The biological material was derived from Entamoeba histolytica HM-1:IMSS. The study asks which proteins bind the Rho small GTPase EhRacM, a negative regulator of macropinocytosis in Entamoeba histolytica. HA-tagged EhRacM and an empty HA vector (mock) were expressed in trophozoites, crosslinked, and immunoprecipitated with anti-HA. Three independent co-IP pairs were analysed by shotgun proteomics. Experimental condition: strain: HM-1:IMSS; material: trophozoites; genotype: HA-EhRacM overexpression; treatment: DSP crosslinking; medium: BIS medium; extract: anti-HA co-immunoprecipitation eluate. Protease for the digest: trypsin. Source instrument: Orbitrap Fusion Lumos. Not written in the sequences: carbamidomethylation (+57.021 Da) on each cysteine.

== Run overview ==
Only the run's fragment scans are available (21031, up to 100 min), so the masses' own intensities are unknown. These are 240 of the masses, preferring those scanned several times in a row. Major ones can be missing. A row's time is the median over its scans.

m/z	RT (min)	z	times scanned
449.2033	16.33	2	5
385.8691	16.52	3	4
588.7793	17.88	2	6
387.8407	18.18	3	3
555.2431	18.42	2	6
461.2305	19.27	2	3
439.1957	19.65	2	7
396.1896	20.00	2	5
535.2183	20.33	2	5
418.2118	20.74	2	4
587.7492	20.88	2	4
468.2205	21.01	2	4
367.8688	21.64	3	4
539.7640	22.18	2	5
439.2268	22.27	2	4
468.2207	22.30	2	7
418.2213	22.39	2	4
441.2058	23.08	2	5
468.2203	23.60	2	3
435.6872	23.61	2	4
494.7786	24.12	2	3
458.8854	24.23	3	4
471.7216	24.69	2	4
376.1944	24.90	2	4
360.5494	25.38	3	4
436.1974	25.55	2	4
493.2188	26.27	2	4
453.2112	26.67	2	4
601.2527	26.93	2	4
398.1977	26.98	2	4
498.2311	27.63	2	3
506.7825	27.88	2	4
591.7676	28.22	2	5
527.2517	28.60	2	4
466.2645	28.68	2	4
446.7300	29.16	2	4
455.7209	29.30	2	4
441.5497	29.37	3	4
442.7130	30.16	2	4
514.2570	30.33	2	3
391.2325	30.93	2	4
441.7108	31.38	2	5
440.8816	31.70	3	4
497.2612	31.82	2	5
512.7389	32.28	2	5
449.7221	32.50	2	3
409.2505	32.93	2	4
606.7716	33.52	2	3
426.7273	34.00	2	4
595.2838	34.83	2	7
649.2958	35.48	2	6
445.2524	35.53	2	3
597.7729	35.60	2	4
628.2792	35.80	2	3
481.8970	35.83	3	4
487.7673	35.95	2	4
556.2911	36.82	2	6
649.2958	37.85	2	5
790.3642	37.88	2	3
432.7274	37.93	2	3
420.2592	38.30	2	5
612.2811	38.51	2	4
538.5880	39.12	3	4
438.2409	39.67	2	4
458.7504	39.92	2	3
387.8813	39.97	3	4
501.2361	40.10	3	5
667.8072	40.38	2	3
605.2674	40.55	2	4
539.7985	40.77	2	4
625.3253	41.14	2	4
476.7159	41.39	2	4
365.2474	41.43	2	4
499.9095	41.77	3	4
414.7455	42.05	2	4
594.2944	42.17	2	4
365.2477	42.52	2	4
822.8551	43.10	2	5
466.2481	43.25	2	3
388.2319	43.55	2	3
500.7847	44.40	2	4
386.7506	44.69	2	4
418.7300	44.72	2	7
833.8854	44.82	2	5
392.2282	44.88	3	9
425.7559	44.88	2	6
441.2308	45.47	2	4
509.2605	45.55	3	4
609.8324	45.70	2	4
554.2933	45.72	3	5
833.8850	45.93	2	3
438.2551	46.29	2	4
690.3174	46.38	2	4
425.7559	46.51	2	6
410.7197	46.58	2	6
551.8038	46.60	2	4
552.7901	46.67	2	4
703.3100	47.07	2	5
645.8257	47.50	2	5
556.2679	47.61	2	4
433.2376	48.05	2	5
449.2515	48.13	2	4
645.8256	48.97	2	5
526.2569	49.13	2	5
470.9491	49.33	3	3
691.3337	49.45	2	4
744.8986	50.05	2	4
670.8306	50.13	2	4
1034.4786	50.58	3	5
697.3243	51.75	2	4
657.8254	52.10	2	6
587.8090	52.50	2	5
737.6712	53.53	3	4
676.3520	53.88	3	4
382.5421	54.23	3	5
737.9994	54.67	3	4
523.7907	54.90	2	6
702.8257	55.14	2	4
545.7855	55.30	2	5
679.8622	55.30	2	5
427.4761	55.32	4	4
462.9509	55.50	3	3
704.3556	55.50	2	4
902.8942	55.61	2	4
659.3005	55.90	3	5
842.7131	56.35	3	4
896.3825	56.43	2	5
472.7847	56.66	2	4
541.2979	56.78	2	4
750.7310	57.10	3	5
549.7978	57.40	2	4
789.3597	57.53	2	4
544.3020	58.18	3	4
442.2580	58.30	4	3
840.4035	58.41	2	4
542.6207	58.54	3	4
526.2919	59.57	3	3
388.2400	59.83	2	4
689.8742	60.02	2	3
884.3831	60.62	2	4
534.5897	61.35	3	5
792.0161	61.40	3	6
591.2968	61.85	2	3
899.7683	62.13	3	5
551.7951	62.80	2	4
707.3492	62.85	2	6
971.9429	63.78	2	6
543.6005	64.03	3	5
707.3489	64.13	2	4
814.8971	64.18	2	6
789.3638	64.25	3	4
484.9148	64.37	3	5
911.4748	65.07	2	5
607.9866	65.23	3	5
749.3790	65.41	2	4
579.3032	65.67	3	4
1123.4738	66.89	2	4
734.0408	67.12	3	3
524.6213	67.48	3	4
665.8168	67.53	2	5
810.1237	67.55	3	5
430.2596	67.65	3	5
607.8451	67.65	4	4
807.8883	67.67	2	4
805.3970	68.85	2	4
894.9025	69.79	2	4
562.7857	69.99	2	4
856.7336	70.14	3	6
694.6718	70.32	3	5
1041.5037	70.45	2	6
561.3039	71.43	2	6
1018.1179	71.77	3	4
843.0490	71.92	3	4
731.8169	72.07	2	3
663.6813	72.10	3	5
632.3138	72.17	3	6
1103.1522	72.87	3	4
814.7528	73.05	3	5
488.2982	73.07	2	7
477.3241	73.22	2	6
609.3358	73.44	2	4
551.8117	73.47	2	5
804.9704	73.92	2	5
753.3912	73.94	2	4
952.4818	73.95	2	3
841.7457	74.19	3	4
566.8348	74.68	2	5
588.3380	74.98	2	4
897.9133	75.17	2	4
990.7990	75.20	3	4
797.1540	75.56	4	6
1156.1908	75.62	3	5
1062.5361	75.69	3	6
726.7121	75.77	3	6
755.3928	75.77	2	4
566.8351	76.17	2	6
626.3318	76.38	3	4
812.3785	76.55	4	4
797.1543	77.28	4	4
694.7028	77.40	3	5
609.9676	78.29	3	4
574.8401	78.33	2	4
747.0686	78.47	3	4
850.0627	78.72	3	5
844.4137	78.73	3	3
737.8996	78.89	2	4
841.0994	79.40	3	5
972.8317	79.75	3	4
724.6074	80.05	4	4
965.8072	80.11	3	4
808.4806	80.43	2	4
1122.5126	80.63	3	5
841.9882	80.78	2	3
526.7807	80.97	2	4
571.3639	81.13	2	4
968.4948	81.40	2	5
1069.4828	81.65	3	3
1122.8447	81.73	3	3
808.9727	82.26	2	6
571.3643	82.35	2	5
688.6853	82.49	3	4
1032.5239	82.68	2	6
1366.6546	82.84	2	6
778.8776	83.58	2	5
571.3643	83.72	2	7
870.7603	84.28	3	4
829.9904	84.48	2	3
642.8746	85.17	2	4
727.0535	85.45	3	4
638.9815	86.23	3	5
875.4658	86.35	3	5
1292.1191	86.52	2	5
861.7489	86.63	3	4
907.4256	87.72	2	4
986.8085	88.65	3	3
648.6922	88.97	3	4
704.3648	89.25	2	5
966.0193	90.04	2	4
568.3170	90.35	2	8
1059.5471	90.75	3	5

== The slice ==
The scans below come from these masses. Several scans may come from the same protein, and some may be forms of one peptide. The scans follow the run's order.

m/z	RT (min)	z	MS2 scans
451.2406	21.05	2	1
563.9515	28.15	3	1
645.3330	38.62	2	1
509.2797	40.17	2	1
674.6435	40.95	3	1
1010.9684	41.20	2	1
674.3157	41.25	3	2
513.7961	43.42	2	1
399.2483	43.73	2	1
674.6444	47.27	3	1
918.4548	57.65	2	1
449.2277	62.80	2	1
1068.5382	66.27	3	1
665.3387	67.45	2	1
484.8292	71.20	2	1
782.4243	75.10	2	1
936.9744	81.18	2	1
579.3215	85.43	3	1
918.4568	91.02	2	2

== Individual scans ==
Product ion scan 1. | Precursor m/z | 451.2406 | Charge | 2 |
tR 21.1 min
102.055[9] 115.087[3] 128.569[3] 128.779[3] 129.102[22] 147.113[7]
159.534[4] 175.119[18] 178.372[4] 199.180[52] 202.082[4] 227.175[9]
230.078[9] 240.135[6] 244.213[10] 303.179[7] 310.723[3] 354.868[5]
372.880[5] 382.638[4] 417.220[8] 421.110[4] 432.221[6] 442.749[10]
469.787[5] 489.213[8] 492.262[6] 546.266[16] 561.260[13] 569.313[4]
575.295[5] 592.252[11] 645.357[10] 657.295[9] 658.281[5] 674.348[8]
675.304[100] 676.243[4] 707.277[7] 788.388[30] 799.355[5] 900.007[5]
Peak assignments: 175.119 [y1], 303.179 [y2], 417.220 [y3], 546.266 [y4], 675.304 [y5], 788.388 [y6], 227.175 [b2], 657.295 [y5-H2O], 658.281 [y5-NH3], 199.180 [a2], 102.055 [Imm-E]
Suggested sequence: IIEENQR [99%]
Protein: Uncharacterized protein (EHI_092360, C4LUZ9)

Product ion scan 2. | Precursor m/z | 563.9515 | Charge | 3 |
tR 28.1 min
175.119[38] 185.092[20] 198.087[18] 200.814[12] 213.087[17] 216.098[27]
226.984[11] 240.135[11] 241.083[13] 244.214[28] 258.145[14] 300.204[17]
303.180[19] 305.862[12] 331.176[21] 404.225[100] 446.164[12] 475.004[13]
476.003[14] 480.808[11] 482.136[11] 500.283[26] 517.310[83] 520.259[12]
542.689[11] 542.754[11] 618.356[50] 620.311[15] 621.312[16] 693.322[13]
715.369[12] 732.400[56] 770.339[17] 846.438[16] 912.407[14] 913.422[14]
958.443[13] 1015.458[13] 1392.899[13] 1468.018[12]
Peak assignments: 175.119 [y1], 303.180 [y2], 404.225 [y3], 517.310 [y4], 618.356 [y5], 732.400 [y6], 846.438 [y7], 958.443 [b8], 500.283 [y4-NH3], 715.369 [y6-NH3], 198.087 [internal NT-H2O], 216.098 [internal NT], 240.135 [internal KE-H2O], 258.145 [internal KE]
Suggested sequence: IKEEENTNNTLTQR [99%]
Protein: Uncharacterized protein (EHI_092360, C4LUZ9)

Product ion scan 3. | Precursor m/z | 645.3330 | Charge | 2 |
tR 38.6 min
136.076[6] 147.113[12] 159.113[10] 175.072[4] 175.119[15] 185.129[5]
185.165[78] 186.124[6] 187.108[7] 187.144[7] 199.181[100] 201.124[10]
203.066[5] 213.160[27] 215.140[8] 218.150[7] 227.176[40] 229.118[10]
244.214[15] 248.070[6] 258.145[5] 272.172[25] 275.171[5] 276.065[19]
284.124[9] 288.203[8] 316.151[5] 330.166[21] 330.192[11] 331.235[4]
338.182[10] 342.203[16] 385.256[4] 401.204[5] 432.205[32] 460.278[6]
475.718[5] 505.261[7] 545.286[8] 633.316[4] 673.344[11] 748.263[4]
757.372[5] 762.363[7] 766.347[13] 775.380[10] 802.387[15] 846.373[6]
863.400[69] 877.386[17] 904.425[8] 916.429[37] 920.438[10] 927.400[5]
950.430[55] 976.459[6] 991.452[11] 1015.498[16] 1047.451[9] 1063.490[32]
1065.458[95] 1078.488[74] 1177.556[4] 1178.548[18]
Peak assignments: 147.113 [y1], 275.171 [y2], 505.261 [y4], 633.316 [y5], 762.363 [y6], 877.386 [y7], 976.459 [y8], 1063.490 [y9], 227.176 [b2], 1015.498 [b9], 258.145 [y2-NH3], 199.181 [a2]
Suggested sequence: LLSVDEQTEQK [99%]
Protein: Uncharacterized protein (EHI_092360, C4LUZ9)
Probable second peptide in the scan: DCVNEQCIPR (2+, m/z 645.78): 175.119 [y1], 272.172 [y2], 276.065 [b2], 385.256 [y3], 545.286 [y4], 673.344 [y5], 802.387 [y6], 916.429 [y7]

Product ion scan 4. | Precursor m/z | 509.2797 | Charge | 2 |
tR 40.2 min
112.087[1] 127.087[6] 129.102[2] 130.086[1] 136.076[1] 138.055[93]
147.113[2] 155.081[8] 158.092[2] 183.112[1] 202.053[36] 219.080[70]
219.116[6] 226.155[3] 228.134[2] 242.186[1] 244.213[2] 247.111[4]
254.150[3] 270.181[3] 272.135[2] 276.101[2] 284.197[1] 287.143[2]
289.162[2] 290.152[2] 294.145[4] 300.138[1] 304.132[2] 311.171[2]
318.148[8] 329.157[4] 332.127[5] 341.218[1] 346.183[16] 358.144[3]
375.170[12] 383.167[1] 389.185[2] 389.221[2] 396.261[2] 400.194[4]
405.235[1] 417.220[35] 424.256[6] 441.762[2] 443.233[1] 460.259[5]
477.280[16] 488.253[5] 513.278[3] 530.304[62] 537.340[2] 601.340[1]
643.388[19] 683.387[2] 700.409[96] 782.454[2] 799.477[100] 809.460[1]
Peak assignments: 289.162 [y3], 346.183 [y4], 417.220 [y5], 530.304 [y6], 643.388 [y7], 700.409 [y8], 799.477 [y9], 219.080 [b2], 318.148 [b3], 375.170 [b4], 488.253 [b5], 601.340 [b6], 158.092 [y1-NH3], 272.135 [y3-NH3], 329.157 [y4-NH3], 400.194 [y5-NH3], 513.278 [y6-NH3], 683.387 [y8-NH3], 782.454 [y9-NH3], 155.081 [b2-CH4SO], 254.150 [b3-CH4SO], 300.138 [b3-H2O], 311.171 [b4-CH4SO], 424.256 [b5-CH4SO], 537.340 [b6-CH4SO], 290.152 [a3], 460.259 [a5], 477.280 [precursor-CH4SO^2], 219.116 [internal M[+15.9949]V-CO], 247.111 [internal M[+15.9949]V], 270.181 [internal VGI], 284.197 [internal GII], 304.132 [internal M[+15.9949]VG], 112.087 [Imm-R-NH3]
Suggested sequence: AM[+15.9949]VGIIAGGGR [99%]
Protein: Large ribosomal subunit protein uL2 (RPL8, O15574)

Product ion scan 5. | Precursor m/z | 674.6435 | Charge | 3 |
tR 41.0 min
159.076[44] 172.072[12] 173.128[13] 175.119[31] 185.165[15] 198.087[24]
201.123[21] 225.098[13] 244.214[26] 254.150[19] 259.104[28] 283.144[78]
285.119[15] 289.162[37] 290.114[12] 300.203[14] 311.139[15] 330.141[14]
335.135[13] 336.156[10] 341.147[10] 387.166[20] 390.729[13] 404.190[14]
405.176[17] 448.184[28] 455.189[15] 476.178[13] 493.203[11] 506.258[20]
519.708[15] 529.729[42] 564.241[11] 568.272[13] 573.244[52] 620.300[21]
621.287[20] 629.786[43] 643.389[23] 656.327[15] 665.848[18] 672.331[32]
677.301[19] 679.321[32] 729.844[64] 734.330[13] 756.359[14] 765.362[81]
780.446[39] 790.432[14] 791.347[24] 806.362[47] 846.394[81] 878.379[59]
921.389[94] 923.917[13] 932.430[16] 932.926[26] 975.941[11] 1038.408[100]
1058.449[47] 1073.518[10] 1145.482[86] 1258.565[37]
Peak assignments: 175.119 [y1], 506.258 [y4], 620.300 [y5], 806.362 [y7], 921.389 [y8], 1058.449 [y9], 529.729 [y9^2], 1145.482 [y10], 573.244 [y10^2], 1258.565 [y11], 629.786 [y11^2], 679.321 [y12^2], 729.844 [y13^2], 765.362 [y14^2], 932.430 [y17^2], 975.941 [y18^2], 159.076 [b2], 330.141 [b4], 493.203 [b5], 564.241 [b6], 756.359 [y14-H2O^2], 923.917 [y17-NH3^2], 198.087 [b3-H2O], 476.178 [b5-NH3], 172.072 [internal GN], 173.128 [internal TV-CO], 201.123 [internal TV], 225.098 [internal SH], 259.104 [internal SGN], 335.135 [internal GNY], 336.156 [internal YAT], 932.926 [y17^2 isotope]
Suggested sequence: ASGNYATVISHN[+0.9840]ADNETTR [98%]
Protein: Large ribosomal subunit protein uL2 (RPL8, O15574)

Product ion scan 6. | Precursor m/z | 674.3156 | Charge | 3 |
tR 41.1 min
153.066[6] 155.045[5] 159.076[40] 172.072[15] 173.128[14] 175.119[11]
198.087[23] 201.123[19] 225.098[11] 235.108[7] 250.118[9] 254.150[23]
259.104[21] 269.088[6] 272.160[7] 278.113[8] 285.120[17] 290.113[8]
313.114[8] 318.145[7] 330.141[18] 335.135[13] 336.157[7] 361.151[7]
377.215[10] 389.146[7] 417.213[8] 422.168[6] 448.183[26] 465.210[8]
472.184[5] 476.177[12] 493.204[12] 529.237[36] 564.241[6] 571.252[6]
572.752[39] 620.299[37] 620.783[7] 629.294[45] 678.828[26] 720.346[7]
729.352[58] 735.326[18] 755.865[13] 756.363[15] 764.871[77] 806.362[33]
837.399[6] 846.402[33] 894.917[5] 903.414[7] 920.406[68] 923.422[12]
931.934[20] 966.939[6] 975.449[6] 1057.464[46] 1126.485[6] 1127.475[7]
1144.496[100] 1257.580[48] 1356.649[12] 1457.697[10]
Compared with scan 5, this peptide measures about 0.98 Da lighter. The peaks in common include scan 5's b2, b4, b5, b6, y1, y5 and y7. Shifted by that mass, divided by the ion's charge: scan 5's y8 to 920.406, y9 to 1057.464, y9^2 to 529.237, y10 to 1144.496, y10^2 to 572.752.
Peak assignments: 175.119 [y1], 377.215 [y3], 620.299 [y5], 735.326 [y6], 806.362 [y7], 920.406 [y8], 1057.464 [y9], 529.237 [y9^2], 1144.496 [y10], 572.752 [y10^2], 1257.580 [y11], 629.294 [y11^2], 1356.649 [y12], 678.828 [y12^2], 1457.697 [y13], 729.352 [y13^2], 764.871 [y14^2], 846.402 [y15^2], 931.934 [y17^2], 975.449 [y18^2], 159.076 [b2], 330.141 [b4], 493.204 [b5], 564.241 [b6], 1126.485 [y10-H2O], 1127.475 [y10-NH3], 620.783 [y11-NH3^2], 720.346 [y13-H2O^2], 755.865 [y14-H2O^2], 756.363 [y14-NH3^2], 837.399 [y15-H2O^2], 894.917 [y16-NH3^2], 923.422 [y17-NH3^2], 966.939 [y18-NH3^2], 198.087 [b3-H2O], 313.114 [b4-NH3], 476.177 [b5-NH3], 465.210 [a5], 172.072 [internal GN], 173.128 [internal TV-CO], 201.123 [internal TV], 225.098 [internal SH], 235.108 [internal YA], 250.118 [internal NY-CO], 254.150 [internal ATV-H2O], 259.104 [internal SGN], 272.160 [internal ATV], 278.113 [internal NY], 318.145 [internal YAT-H2O], 335.135 [internal GNY], 336.157 [internal YAT], 422.168 [internal SGNY]
Suggested sequence: ASGNYATVISHNADNETTR [99%]
Protein: Large ribosomal subunit protein uL2 (RPL8, O15574)

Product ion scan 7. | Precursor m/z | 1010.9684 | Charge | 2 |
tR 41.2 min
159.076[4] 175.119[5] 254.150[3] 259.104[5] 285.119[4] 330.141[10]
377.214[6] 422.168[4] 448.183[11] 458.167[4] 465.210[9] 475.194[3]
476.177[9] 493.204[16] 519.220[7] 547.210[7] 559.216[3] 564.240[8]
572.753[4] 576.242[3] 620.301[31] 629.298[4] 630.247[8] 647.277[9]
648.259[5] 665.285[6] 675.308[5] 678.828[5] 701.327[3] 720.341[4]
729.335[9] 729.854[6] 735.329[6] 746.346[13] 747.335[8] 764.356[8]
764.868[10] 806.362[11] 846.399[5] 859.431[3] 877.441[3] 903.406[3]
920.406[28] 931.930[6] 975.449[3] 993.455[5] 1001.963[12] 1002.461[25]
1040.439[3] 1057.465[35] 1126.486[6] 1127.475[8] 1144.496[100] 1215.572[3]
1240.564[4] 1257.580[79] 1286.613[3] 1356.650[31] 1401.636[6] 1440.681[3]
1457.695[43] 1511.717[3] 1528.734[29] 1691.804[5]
Same neutral mass as scan 6, at another charge and at about the same time. Shared peaks include that scan's y11^2, y12, y12^2, y13, y14^2, y15^2, y17^2 and y18^2.
Peak assignments: 175.119 [y1], 377.214 [y3], 620.301 [y5], 735.329 [y6], 806.362 [y7], 920.406 [y8], 1057.465 [y9], 1144.496 [y10], 572.753 [y10^2], 1257.580 [y11], 629.298 [y11^2], 1356.650 [y12], 678.828 [y12^2], 1457.695 [y13], 1528.734 [y14], 764.868 [y14^2], 1691.804 [y15], 846.399 [y15^2], 931.930 [y17^2], 975.449 [y18^2], 159.076 [b2], 330.141 [b4], 493.204 [b5], 564.240 [b6], 665.285 [b7], 764.356 [b8], 877.441 [b9], 1215.572 [b12], 1286.613 [b13], 1401.636 [b14], 701.327 [b14^2], 1040.439 [y9-NH3], 1126.486 [y10-H2O], 1127.475 [y10-NH3], 1240.564 [y11-NH3], 1440.681 [y13-NH3], 720.341 [y13-H2O^2], 1511.717 [y14-NH3], 475.194 [b5-H2O], 476.177 [b5-NH3], 547.210 [b6-NH3], 647.277 [b7-H2O], 648.259 [b7-NH3], 746.346 [b8-H2O], 747.335 [b8-NH3], 859.431 [b9-H2O], 465.210 [a5], 1001.963 [precursor-H2O^2], 1002.461 [precursor-NH3^2], 259.104 [internal SGN], 422.168 [internal SGNY]
Suggested sequence: ASGNYATVISHNADNETTR [99%]
Protein: Large ribosomal subunit protein uL2 (RPL8, O15574)

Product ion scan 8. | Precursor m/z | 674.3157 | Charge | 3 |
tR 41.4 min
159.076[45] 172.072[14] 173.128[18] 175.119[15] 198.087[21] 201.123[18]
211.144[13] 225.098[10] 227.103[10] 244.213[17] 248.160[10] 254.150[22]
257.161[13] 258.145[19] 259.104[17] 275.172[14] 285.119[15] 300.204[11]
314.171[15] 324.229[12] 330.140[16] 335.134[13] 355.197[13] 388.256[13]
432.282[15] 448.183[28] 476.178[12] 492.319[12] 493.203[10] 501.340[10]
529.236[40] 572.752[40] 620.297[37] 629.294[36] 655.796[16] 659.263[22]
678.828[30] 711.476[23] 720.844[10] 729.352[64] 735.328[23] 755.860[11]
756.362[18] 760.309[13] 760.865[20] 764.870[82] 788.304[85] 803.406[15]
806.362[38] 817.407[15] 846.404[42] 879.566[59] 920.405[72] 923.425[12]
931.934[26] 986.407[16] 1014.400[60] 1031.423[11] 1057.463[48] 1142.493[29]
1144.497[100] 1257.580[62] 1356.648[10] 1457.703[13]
The same precursor as scan 6 and at about the same time. Shared peaks include that scan's y11^2, y12, y12^2, y13, y13^2, y14^2, y15^2 and y17^2.
Peak assignments: 175.119 [y1], 620.297 [y5], 735.328 [y6], 806.362 [y7], 920.405 [y8], 1057.463 [y9], 529.236 [y9^2], 1144.497 [y10], 572.752 [y10^2], 1257.580 [y11], 629.294 [y11^2], 1356.648 [y12], 678.828 [y12^2], 1457.703 [y13], 729.352 [y13^2], 764.870 [y14^2], 846.404 [y15^2], 931.934 [y17^2], 159.076 [b2], 330.140 [b4], 493.203 [b5], 720.844 [y13-NH3^2], 755.860 [y14-H2O^2], 756.362 [y14-NH3^2], 923.425 [y17-NH3^2], 198.087 [b3-H2O], 476.178 [b5-NH3], 172.072 [internal GN], 173.128 [internal TV-CO], 201.123 [internal TV], 225.098 [internal SH], 259.104 [internal SGN], 335.134 [internal GNY]
Suggested sequence: ASGNYATVISHNADNETTR [99%]
Protein: Large ribosomal subunit protein uL2 (RPL8, O15574)
Probable second peptide in the scan: REDEEEPEKPAPIIIQK (3+, m/z 674.36): 275.172 [y2], 388.256 [y3], 501.340 [y4], 659.263 [b5], 711.476 [y6], 788.304 [b6], 879.566 [y8], 1014.400 [b8], 1142.493 [b9]

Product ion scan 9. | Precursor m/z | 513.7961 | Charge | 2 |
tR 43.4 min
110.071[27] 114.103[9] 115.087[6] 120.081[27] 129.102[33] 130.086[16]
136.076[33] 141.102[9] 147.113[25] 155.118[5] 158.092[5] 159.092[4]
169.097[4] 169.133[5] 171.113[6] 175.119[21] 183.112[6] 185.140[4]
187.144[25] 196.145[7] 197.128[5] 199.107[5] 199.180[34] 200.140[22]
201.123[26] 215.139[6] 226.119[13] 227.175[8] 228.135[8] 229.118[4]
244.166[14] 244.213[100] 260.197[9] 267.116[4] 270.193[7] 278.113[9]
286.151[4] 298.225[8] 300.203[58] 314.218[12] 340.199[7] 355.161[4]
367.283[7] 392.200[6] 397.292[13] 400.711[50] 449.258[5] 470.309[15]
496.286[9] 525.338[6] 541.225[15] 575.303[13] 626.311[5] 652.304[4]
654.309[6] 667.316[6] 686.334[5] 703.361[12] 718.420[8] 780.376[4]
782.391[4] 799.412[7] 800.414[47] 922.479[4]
Peak assignments: 147.113 [y1], 260.197 [y2], 575.303 [y5], 703.361 [y6], 800.414 [y7], 400.711 [y7^2], 227.175 [b2], 129.102 [y1-H2O], 130.086 [y1-NH3], 686.334 [y6-NH3], 392.200 [y7-NH3^2], 199.180 [a2], 355.161 [internal PQE], 541.225 [internal PQEGE], 654.309 [internal PQEGEI]
Suggested sequence: LLPQEGEIK [99%]
Protein: Uncharacterized protein (EHI_099840, C4M6G4)

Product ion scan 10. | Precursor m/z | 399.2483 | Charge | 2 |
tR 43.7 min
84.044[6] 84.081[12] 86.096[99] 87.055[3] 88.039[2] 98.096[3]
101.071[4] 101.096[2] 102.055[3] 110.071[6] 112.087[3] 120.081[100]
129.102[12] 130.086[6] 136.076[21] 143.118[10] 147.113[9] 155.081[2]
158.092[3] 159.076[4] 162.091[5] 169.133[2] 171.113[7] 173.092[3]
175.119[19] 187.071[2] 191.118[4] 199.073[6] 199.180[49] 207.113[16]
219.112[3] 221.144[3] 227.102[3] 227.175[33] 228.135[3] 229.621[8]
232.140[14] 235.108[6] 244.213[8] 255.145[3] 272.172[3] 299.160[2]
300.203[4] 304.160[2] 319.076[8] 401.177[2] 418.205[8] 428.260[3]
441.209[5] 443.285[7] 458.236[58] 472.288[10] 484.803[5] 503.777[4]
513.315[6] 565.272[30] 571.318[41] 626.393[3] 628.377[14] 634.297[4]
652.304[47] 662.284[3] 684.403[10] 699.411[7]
Peak assignments: 175.119 [y1], 232.140 [y2], 458.236 [y4], 229.621 [y4^2], 571.318 [y5], 684.403 [y6], 227.175 [b2], 158.092 [y1-NH3], 441.209 [y4-NH3], 199.180 [a2], 159.076 [internal EG-CO], 187.071 [internal EG], 227.102 [internal PE], 84.044 [Imm-E-H2O], 86.096 [Imm-L/I], 102.055 [Imm-E], 112.087 [Imm-R-NH3]
Suggested sequence: IIIPEGR [99%]
Protein: Uncharacterized protein (EHI_092360, C4LUZ9)

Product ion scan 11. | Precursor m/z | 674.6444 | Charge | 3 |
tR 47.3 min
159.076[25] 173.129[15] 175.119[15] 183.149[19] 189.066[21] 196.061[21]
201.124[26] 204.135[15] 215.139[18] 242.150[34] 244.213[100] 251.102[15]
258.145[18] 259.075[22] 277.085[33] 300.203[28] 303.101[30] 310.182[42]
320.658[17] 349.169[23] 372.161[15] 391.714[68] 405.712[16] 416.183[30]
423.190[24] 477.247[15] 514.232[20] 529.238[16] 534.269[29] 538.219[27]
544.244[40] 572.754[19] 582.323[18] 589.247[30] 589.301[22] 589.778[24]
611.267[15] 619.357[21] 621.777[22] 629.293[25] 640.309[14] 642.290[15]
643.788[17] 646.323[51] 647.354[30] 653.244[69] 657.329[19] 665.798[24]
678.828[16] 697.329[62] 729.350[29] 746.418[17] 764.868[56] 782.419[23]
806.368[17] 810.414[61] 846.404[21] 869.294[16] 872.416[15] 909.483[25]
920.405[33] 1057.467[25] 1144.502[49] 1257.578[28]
The same precursor as scan 5, but 6 min later. A modification may sit on another residue here, which would move the fragments between the two sites. The peaks in common include that scan's b2, y1 and y7.
Peak assignments: 175.119 [y1], 806.368 [y7], 920.405 [y8], 1057.467 [y9], 529.238 [y9^2], 1144.502 [y10], 572.754 [y10^2], 1257.578 [y11], 629.293 [y11^2], 678.828 [y12^2], 729.350 [y13^2], 764.868 [y14^2], 846.404 [y15^2], 159.076 [b2]
Suggested sequence: ASGN[+0.9840]YATVISHNADNETTR [95%]
Protein: Large ribosomal subunit protein uL2 (RPL8, O15574)

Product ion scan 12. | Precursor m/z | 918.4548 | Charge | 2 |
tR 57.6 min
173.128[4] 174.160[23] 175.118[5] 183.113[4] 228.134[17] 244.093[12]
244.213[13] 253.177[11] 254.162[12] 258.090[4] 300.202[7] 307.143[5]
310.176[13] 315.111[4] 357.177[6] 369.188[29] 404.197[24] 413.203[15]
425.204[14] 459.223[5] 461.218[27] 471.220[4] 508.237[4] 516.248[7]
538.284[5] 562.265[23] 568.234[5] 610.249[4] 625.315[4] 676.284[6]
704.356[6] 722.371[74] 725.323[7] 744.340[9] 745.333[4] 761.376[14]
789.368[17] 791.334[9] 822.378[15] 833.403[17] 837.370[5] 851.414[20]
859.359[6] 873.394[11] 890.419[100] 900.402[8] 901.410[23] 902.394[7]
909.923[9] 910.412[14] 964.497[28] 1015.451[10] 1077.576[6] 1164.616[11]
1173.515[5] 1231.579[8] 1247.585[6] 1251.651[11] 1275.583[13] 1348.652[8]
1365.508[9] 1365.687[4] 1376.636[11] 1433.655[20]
Peak assignments: 310.176 [y2], 425.204 [y3], 538.284 [y4], 625.315 [y5], 722.371 [y6], 851.414 [y7], 964.497 [y8], 1077.576 [y9], 1164.616 [y10], 1251.651 [y11], 1365.687 [y12], 228.134 [b2], 357.177 [b3], 471.220 [b4], 704.356 [y6-H2O], 833.403 [y7-H2O], 1348.652 [y12-NH3], 568.234 [b5-NH3], 413.203 [internal PSID]
Suggested sequence: INENNSSIIEPSIDYK [99%]
Protein: Uncharacterized protein (EHI_092360, C4LUZ9)

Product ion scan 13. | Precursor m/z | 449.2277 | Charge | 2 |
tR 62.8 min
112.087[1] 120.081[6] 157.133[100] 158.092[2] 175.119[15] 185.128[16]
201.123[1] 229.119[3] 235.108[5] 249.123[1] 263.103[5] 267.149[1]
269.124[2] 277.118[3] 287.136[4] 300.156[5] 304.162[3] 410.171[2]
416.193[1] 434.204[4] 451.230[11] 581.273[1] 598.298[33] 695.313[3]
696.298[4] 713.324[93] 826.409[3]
Peak assignments: 175.119 [y1], 304.162 [y2], 451.230 [y3], 598.298 [y4], 713.324 [y5], 826.409 [y6], 185.128 [b2], 300.156 [b3], 158.092 [y1-NH3], 287.136 [y2-NH3], 434.204 [y3-NH3], 581.273 [y4-NH3], 695.313 [y5-H2O], 696.298 [y5-NH3], 157.133 [a2], 201.123 [internal ID-CO], 229.119 [internal ID], 235.108 [internal DF-CO], 249.123 [internal FE-CO], 263.103 [internal DF], 277.118 [internal FE], 410.171 [internal DFF], 112.087 [Imm-R-NH3], 120.081 [Imm-F]
Suggested sequence: AIDFFER [99%]
Protein: Large ribosomal subunit protein uL2 (RPL8, O15574)

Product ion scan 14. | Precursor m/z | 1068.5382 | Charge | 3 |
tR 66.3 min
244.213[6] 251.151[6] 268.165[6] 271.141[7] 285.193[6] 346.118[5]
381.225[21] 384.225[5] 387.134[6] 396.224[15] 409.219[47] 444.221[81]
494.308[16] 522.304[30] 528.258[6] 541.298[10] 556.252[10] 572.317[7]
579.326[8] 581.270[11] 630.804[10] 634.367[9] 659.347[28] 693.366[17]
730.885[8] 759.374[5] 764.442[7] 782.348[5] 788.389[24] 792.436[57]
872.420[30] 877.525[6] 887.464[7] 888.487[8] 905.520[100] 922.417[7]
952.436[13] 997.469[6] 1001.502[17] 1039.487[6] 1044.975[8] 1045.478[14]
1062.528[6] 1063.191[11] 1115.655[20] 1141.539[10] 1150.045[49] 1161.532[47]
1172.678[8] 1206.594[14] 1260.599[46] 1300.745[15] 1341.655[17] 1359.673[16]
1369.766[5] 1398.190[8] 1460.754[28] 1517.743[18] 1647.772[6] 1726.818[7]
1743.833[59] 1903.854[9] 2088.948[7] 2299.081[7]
Peak assignments: 444.221 [y4], 572.317 [y5], 659.347 [y6], 788.389 [y7], 887.464 [y8], 1001.502 [y9], 1161.532 [y10], 581.270 [y10^2], 1260.599 [y11], 630.804 [y11^2], 1359.673 [y12], 1517.743 [y14], 759.374 [y14^2], 1743.833 [y16], 872.420 [y16^2], 1903.854 [y17], 952.436 [y17^2], 2088.948 [y19], 1044.975 [y19^2], 2299.081 [y21], 1150.045 [y21^2], 1206.594 [y22^2], 1341.655 [y25^2], 1398.190 [y26^2], 409.219 [b4], 522.304 [b5], 579.326 [b6], 693.366 [b7], 792.436 [b8], 905.520 [b9], 1115.655 [b11], 1172.678 [b12], 1300.745 [b13], 730.885 [b14^2], 1726.818 [y16-NH3], 1141.539 [y21-NH3^2], 888.487 [b9-NH3], 381.225 [a4], 494.308 [a5], 764.442 [a8], 877.525 [a9], 1062.528 [precursor-H2O^3], 251.151 [internal LH], 268.165 [internal PIG], 271.141 [internal GNV], 346.118 [internal GQC], 384.225 [internal IGNV], 387.134 [internal CPE], 396.224 [internal PIGQ], 556.252 [internal PIGQC], 1045.478 [y19^2 isotope]
Suggested sequence: ASLHIGNVLPIGQCPEGTVVCNVESKPGDR [99%]
Protein: Large ribosomal subunit protein uL2 (RPL8, O15574)

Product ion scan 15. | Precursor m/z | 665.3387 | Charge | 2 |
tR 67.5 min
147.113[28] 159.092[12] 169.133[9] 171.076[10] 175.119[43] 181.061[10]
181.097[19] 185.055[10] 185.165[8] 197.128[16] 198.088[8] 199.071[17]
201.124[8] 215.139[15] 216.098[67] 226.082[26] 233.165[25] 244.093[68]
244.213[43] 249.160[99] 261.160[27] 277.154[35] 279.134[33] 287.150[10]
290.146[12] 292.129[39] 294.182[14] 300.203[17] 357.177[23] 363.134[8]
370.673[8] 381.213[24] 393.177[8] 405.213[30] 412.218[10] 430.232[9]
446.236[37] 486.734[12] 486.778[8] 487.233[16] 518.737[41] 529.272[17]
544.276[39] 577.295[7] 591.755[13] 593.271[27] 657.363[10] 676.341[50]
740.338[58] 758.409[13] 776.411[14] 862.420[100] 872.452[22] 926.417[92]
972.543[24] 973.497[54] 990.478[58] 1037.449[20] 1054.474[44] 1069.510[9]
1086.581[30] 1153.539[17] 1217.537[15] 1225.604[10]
Peak assignments: 147.113 [y1], 294.182 [y2], 381.213 [y3], 544.276 [y4], 657.363 [y5], 758.409 [y6], 872.452 [y7], 973.497 [y8], 1086.581 [y9], 244.093 [b2], 357.177 [b3], 277.154 [y2-NH3], 226.082 [b2-H2O], 216.098 [a2], 430.232 [internal LTNT]
Suggested sequence: NELTNTIYSFK [99%]
Protein: Uncharacterized protein (EHI_092360, C4LUZ9)
Probable second peptide in the scan: IYQWFM[+15.9949]GVDR (2+, m/z 665.82): 175.119 [y1], 290.146 [y2], 405.213 [b3], 446.236 [y4], 593.271 [y5], 740.338 [y6], 926.417 [y7], 1054.474 [y8], 1217.537 [y9]

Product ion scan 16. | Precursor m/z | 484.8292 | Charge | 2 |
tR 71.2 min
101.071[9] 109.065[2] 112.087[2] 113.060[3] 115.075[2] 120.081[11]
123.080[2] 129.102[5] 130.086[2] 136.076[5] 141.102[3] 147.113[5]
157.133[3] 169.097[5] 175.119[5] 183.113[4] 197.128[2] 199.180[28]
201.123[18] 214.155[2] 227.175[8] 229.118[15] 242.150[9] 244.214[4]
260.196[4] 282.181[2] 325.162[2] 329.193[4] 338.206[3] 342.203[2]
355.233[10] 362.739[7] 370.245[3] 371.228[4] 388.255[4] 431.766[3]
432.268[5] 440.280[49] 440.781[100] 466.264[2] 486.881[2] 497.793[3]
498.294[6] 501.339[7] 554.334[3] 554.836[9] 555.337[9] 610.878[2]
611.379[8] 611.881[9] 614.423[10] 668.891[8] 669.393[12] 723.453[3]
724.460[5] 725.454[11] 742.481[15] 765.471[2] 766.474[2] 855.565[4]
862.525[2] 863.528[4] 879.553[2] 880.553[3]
Peak assignments: 147.113 [y1], 260.196 [y2], 388.255 [y3], 501.339 [y4], 614.423 [y5], 742.481 [y6], 855.565 [y7], 227.175 [b2], 355.233 [b3], 129.102 [y1-H2O], 130.086 [y1-NH3], 370.245 [y3-H2O], 371.228 [y3-NH3], 725.454 [y6-NH3], 338.206 [b3-NH3], 199.180 [a2], 101.071 [Imm-Q]
Suggested sequence: LLQLLQIK [99%]
Protein: Uncharacterized protein (EHI_092360, C4LUZ9)

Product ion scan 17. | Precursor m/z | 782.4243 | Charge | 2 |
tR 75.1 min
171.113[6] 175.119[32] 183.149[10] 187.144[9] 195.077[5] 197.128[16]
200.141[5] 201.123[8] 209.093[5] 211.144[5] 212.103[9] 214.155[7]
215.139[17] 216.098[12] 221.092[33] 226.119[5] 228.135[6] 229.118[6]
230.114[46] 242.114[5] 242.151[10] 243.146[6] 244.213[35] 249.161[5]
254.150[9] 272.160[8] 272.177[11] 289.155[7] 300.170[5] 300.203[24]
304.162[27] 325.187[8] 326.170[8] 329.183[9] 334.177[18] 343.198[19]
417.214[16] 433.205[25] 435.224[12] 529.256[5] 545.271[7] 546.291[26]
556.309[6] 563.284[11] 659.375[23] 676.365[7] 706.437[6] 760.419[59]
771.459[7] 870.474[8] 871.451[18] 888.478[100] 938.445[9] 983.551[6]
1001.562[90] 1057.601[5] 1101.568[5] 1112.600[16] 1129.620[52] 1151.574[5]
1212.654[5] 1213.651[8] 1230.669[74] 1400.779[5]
Peak assignments: 175.119 [y1], 304.162 [y2], 433.205 [y3], 546.291 [y4], 659.375 [y5], 760.419 [y6], 888.478 [y7], 1001.562 [y8], 1129.620 [y9], 1230.669 [y10], 1400.779 [y12], 221.092 [b2], 334.177 [b3], 435.224 [b4], 563.284 [b5], 676.365 [b6], 529.256 [y4-NH3], 870.474 [y7-H2O], 871.451 [y7-NH3], 983.551 [y8-H2O], 1112.600 [y9-NH3], 556.309 [y9-H2O^2], 1212.654 [y10-H2O], 1213.651 [y10-NH3], 417.214 [b4-H2O], 545.271 [b5-H2O], 171.113 [internal GI], 187.144 [internal IT-CO], 197.128 [internal IT-H2O], 212.103 [internal TQ-H2O], 214.155 [internal QL-CO], 215.139 [internal IT], 230.114 [internal TQ], 242.151 [internal QL], 254.150 [internal GIT-H2O], 272.160 [internal GIT], 325.187 [internal ITQ-H2O], 343.198 [internal ITQ]
Suggested sequence: YGITQLQTIIEER [99%]
Protein: Uncharacterized protein (EHI_092360, C4LUZ9)

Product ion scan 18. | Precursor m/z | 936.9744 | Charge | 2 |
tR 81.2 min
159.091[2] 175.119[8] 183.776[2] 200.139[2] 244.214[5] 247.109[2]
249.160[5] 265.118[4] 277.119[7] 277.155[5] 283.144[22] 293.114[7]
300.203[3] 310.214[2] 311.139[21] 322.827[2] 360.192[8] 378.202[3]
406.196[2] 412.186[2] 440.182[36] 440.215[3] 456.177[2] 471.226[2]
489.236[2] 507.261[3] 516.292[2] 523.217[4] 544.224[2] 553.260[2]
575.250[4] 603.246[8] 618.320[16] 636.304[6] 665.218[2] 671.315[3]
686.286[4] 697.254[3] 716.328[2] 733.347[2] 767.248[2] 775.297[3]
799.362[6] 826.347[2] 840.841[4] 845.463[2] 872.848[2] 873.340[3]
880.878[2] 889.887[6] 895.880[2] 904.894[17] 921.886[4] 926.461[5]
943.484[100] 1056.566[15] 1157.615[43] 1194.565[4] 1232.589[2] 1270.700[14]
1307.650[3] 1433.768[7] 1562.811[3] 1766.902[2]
Peak assignments: 175.119 [y1], 618.320 [y5], 733.347 [y6], 943.484 [y8], 1056.566 [y9], 1157.615 [y10], 1270.700 [y11], 1433.768 [y12], 1562.811 [y13], 311.139 [b2], 440.182 [b3], 603.246 [b4], 716.328 [b5], 926.461 [y8-NH3], 799.362 [b6-H2O], 283.144 [a2], 412.186 [a3], 575.250 [a4], 249.160 [internal YI-CO], 265.118 [internal EY-CO], 277.119 [internal FE], 277.155 [internal YI], 293.114 [internal EY], 360.192 [internal YIT-H2O], 378.202 [internal YIT], 406.196 [internal EYI], 440.215 [internal PIDN]
Suggested sequence: YFEYITIPIDNISER [99%]
Protein: Uncharacterized protein (EHI_092360, C4LUZ9)

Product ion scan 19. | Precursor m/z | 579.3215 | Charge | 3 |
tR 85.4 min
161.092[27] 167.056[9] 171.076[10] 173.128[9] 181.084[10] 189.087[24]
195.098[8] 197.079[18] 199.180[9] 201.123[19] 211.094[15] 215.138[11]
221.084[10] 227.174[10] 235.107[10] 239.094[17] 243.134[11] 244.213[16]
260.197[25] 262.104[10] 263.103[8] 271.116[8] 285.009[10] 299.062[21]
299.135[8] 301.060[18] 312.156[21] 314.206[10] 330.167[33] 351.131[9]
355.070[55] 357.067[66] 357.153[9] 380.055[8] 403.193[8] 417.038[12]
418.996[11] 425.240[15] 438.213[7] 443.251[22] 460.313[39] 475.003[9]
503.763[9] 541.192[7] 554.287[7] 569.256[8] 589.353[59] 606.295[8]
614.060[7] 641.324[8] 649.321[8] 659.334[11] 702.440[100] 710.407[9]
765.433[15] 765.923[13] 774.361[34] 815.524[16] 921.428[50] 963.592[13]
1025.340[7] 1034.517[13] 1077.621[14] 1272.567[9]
Peak assignments: 260.197 [y2], 460.313 [y4], 589.353 [y5], 702.440 [y6], 815.524 [y7], 1077.621 [y9], 710.407 [y12^2], 189.087 [b2], 659.334 [b6], 330.167 [b6^2], 774.361 [b7], 921.428 [b8], 1034.517 [b9], 765.433 [y13-H2O^2], 765.923 [y13-NH3^2], 171.076 [b2-H2O], 299.135 [b3-H2O], 641.324 [b6-H2O], 161.092 [a2], 173.128 [internal SL-CO], 199.180 [internal II-CO], 201.123 [internal SL], 215.138 [internal IE-CO], 227.174 [internal II], 235.107 [internal DF-CO], 243.134 [internal IE], 263.103 [internal DF], 314.206 [internal SLI], 443.251 [internal IIES]
Suggested sequence: STQDKVDFIIESLIK [99%]
Protein: Uncharacterized protein (EHI_063900, C4MAZ6)

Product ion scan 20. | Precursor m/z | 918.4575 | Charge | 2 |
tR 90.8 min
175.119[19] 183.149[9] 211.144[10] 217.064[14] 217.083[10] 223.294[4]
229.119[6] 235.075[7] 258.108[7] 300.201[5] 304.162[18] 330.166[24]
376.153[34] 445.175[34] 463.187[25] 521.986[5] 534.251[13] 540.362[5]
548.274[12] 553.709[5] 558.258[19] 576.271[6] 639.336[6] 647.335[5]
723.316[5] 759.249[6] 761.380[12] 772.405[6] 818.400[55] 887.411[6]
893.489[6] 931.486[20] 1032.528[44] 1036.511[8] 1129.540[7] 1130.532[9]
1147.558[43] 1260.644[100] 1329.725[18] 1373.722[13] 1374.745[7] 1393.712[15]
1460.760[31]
Peak assignments: 175.119 [y1], 304.162 [y2], 534.251 [y4], 647.335 [y5], 761.380 [y6], 818.400 [y7], 931.486 [y8], 1032.528 [y9], 1147.558 [y10], 1260.644 [y11], 1373.722 [y12], 1460.760 [y13], 229.119 [b2], 376.153 [b3], 463.187 [b4], 576.271 [b5], 1129.540 [y10-H2O], 1130.532 [y10-NH3], 445.175 [b4-H2O], 558.258 [b5-H2O], 887.411 [b8-H2O], 548.274 [a5], 217.064 [internal M[+15.9949]S-H2O], 217.083 [internal DT], 235.075 [internal M[+15.9949]S], 330.166 [internal LDT]
Suggested sequence: DLM[+15.9949]SILDTIGNITEER [99%]
Protein: Uncharacterized protein (EHI_092360, C4LUZ9)

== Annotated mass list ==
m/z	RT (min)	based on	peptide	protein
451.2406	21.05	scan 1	IIEENQR	Uncharacterized protein (C4LUZ9)
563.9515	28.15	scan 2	IKEEENTNNTLTQR	Uncharacterized protein (C4LUZ9)
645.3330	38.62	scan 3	LLSVDEQTEQK	Uncharacterized protein (C4LUZ9)
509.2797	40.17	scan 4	AM[+15.9949]VGIIAGGGR	RPL8
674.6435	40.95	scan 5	ASGNYATVISHN[+0.9840]ADNETTR	RPL8
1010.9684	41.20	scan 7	ASGNYATVISHNADNETTR	RPL8
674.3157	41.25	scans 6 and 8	ASGNYATVISHNADNETTR	RPL8
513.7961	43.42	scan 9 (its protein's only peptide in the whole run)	LLPQEGEIK	Uncharacterized protein (C4M6G4) (rests on one peptide)
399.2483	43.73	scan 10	IIIPEGR	Uncharacterized protein (C4LUZ9)
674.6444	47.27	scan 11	ASGN[+0.9840]YATVISHNADNETTR	RPL8
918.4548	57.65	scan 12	INENNSSIIEPSIDYK	Uncharacterized protein (C4LUZ9)
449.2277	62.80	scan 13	AIDFFER	RPL8
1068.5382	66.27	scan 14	ASLHIGNVLPIGQCPEGTVVCNVESKPGDR	RPL8
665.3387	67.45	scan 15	NELTNTIYSFK	Uncharacterized protein (C4LUZ9)
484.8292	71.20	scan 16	LLQLLQIK	Uncharacterized protein (C4LUZ9)
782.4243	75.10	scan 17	YGITQLQTIIEER	Uncharacterized protein (C4LUZ9)
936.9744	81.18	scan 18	YFEYITIPIDNISER	Uncharacterized protein (C4LUZ9)
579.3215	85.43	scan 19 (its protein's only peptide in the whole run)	STQDKVDFIIESLIK	Uncharacterized protein (C4MAZ6) (rests on one peptide)
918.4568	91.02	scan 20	DLM[+15.9949]SILDTIGNITEER	Uncharacterized protein (C4LUZ9)

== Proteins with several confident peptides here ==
- Scans 1, 2, 3, 10, 12, 15, 16, 17, 18 and 20: 10 peptides of Uncharacterized protein (EHI_092360, C4LUZ9). These scans cover residues 174-180, 192-206, 851-858, 940-955, 1016-1029, 1683-1698, 1910-1916, 2087-2097, 2395-2405 and 2650-2662 of its 2772 residues.
- Scans 4, 5, 6, 7, 8, 11, 13 and 14: 4 peptides of Large ribosomal subunit protein uL2 (RPL8, O15574). These scans cover residues 31-37, 94-123, 129-147 and 164-174 of its 257 residues.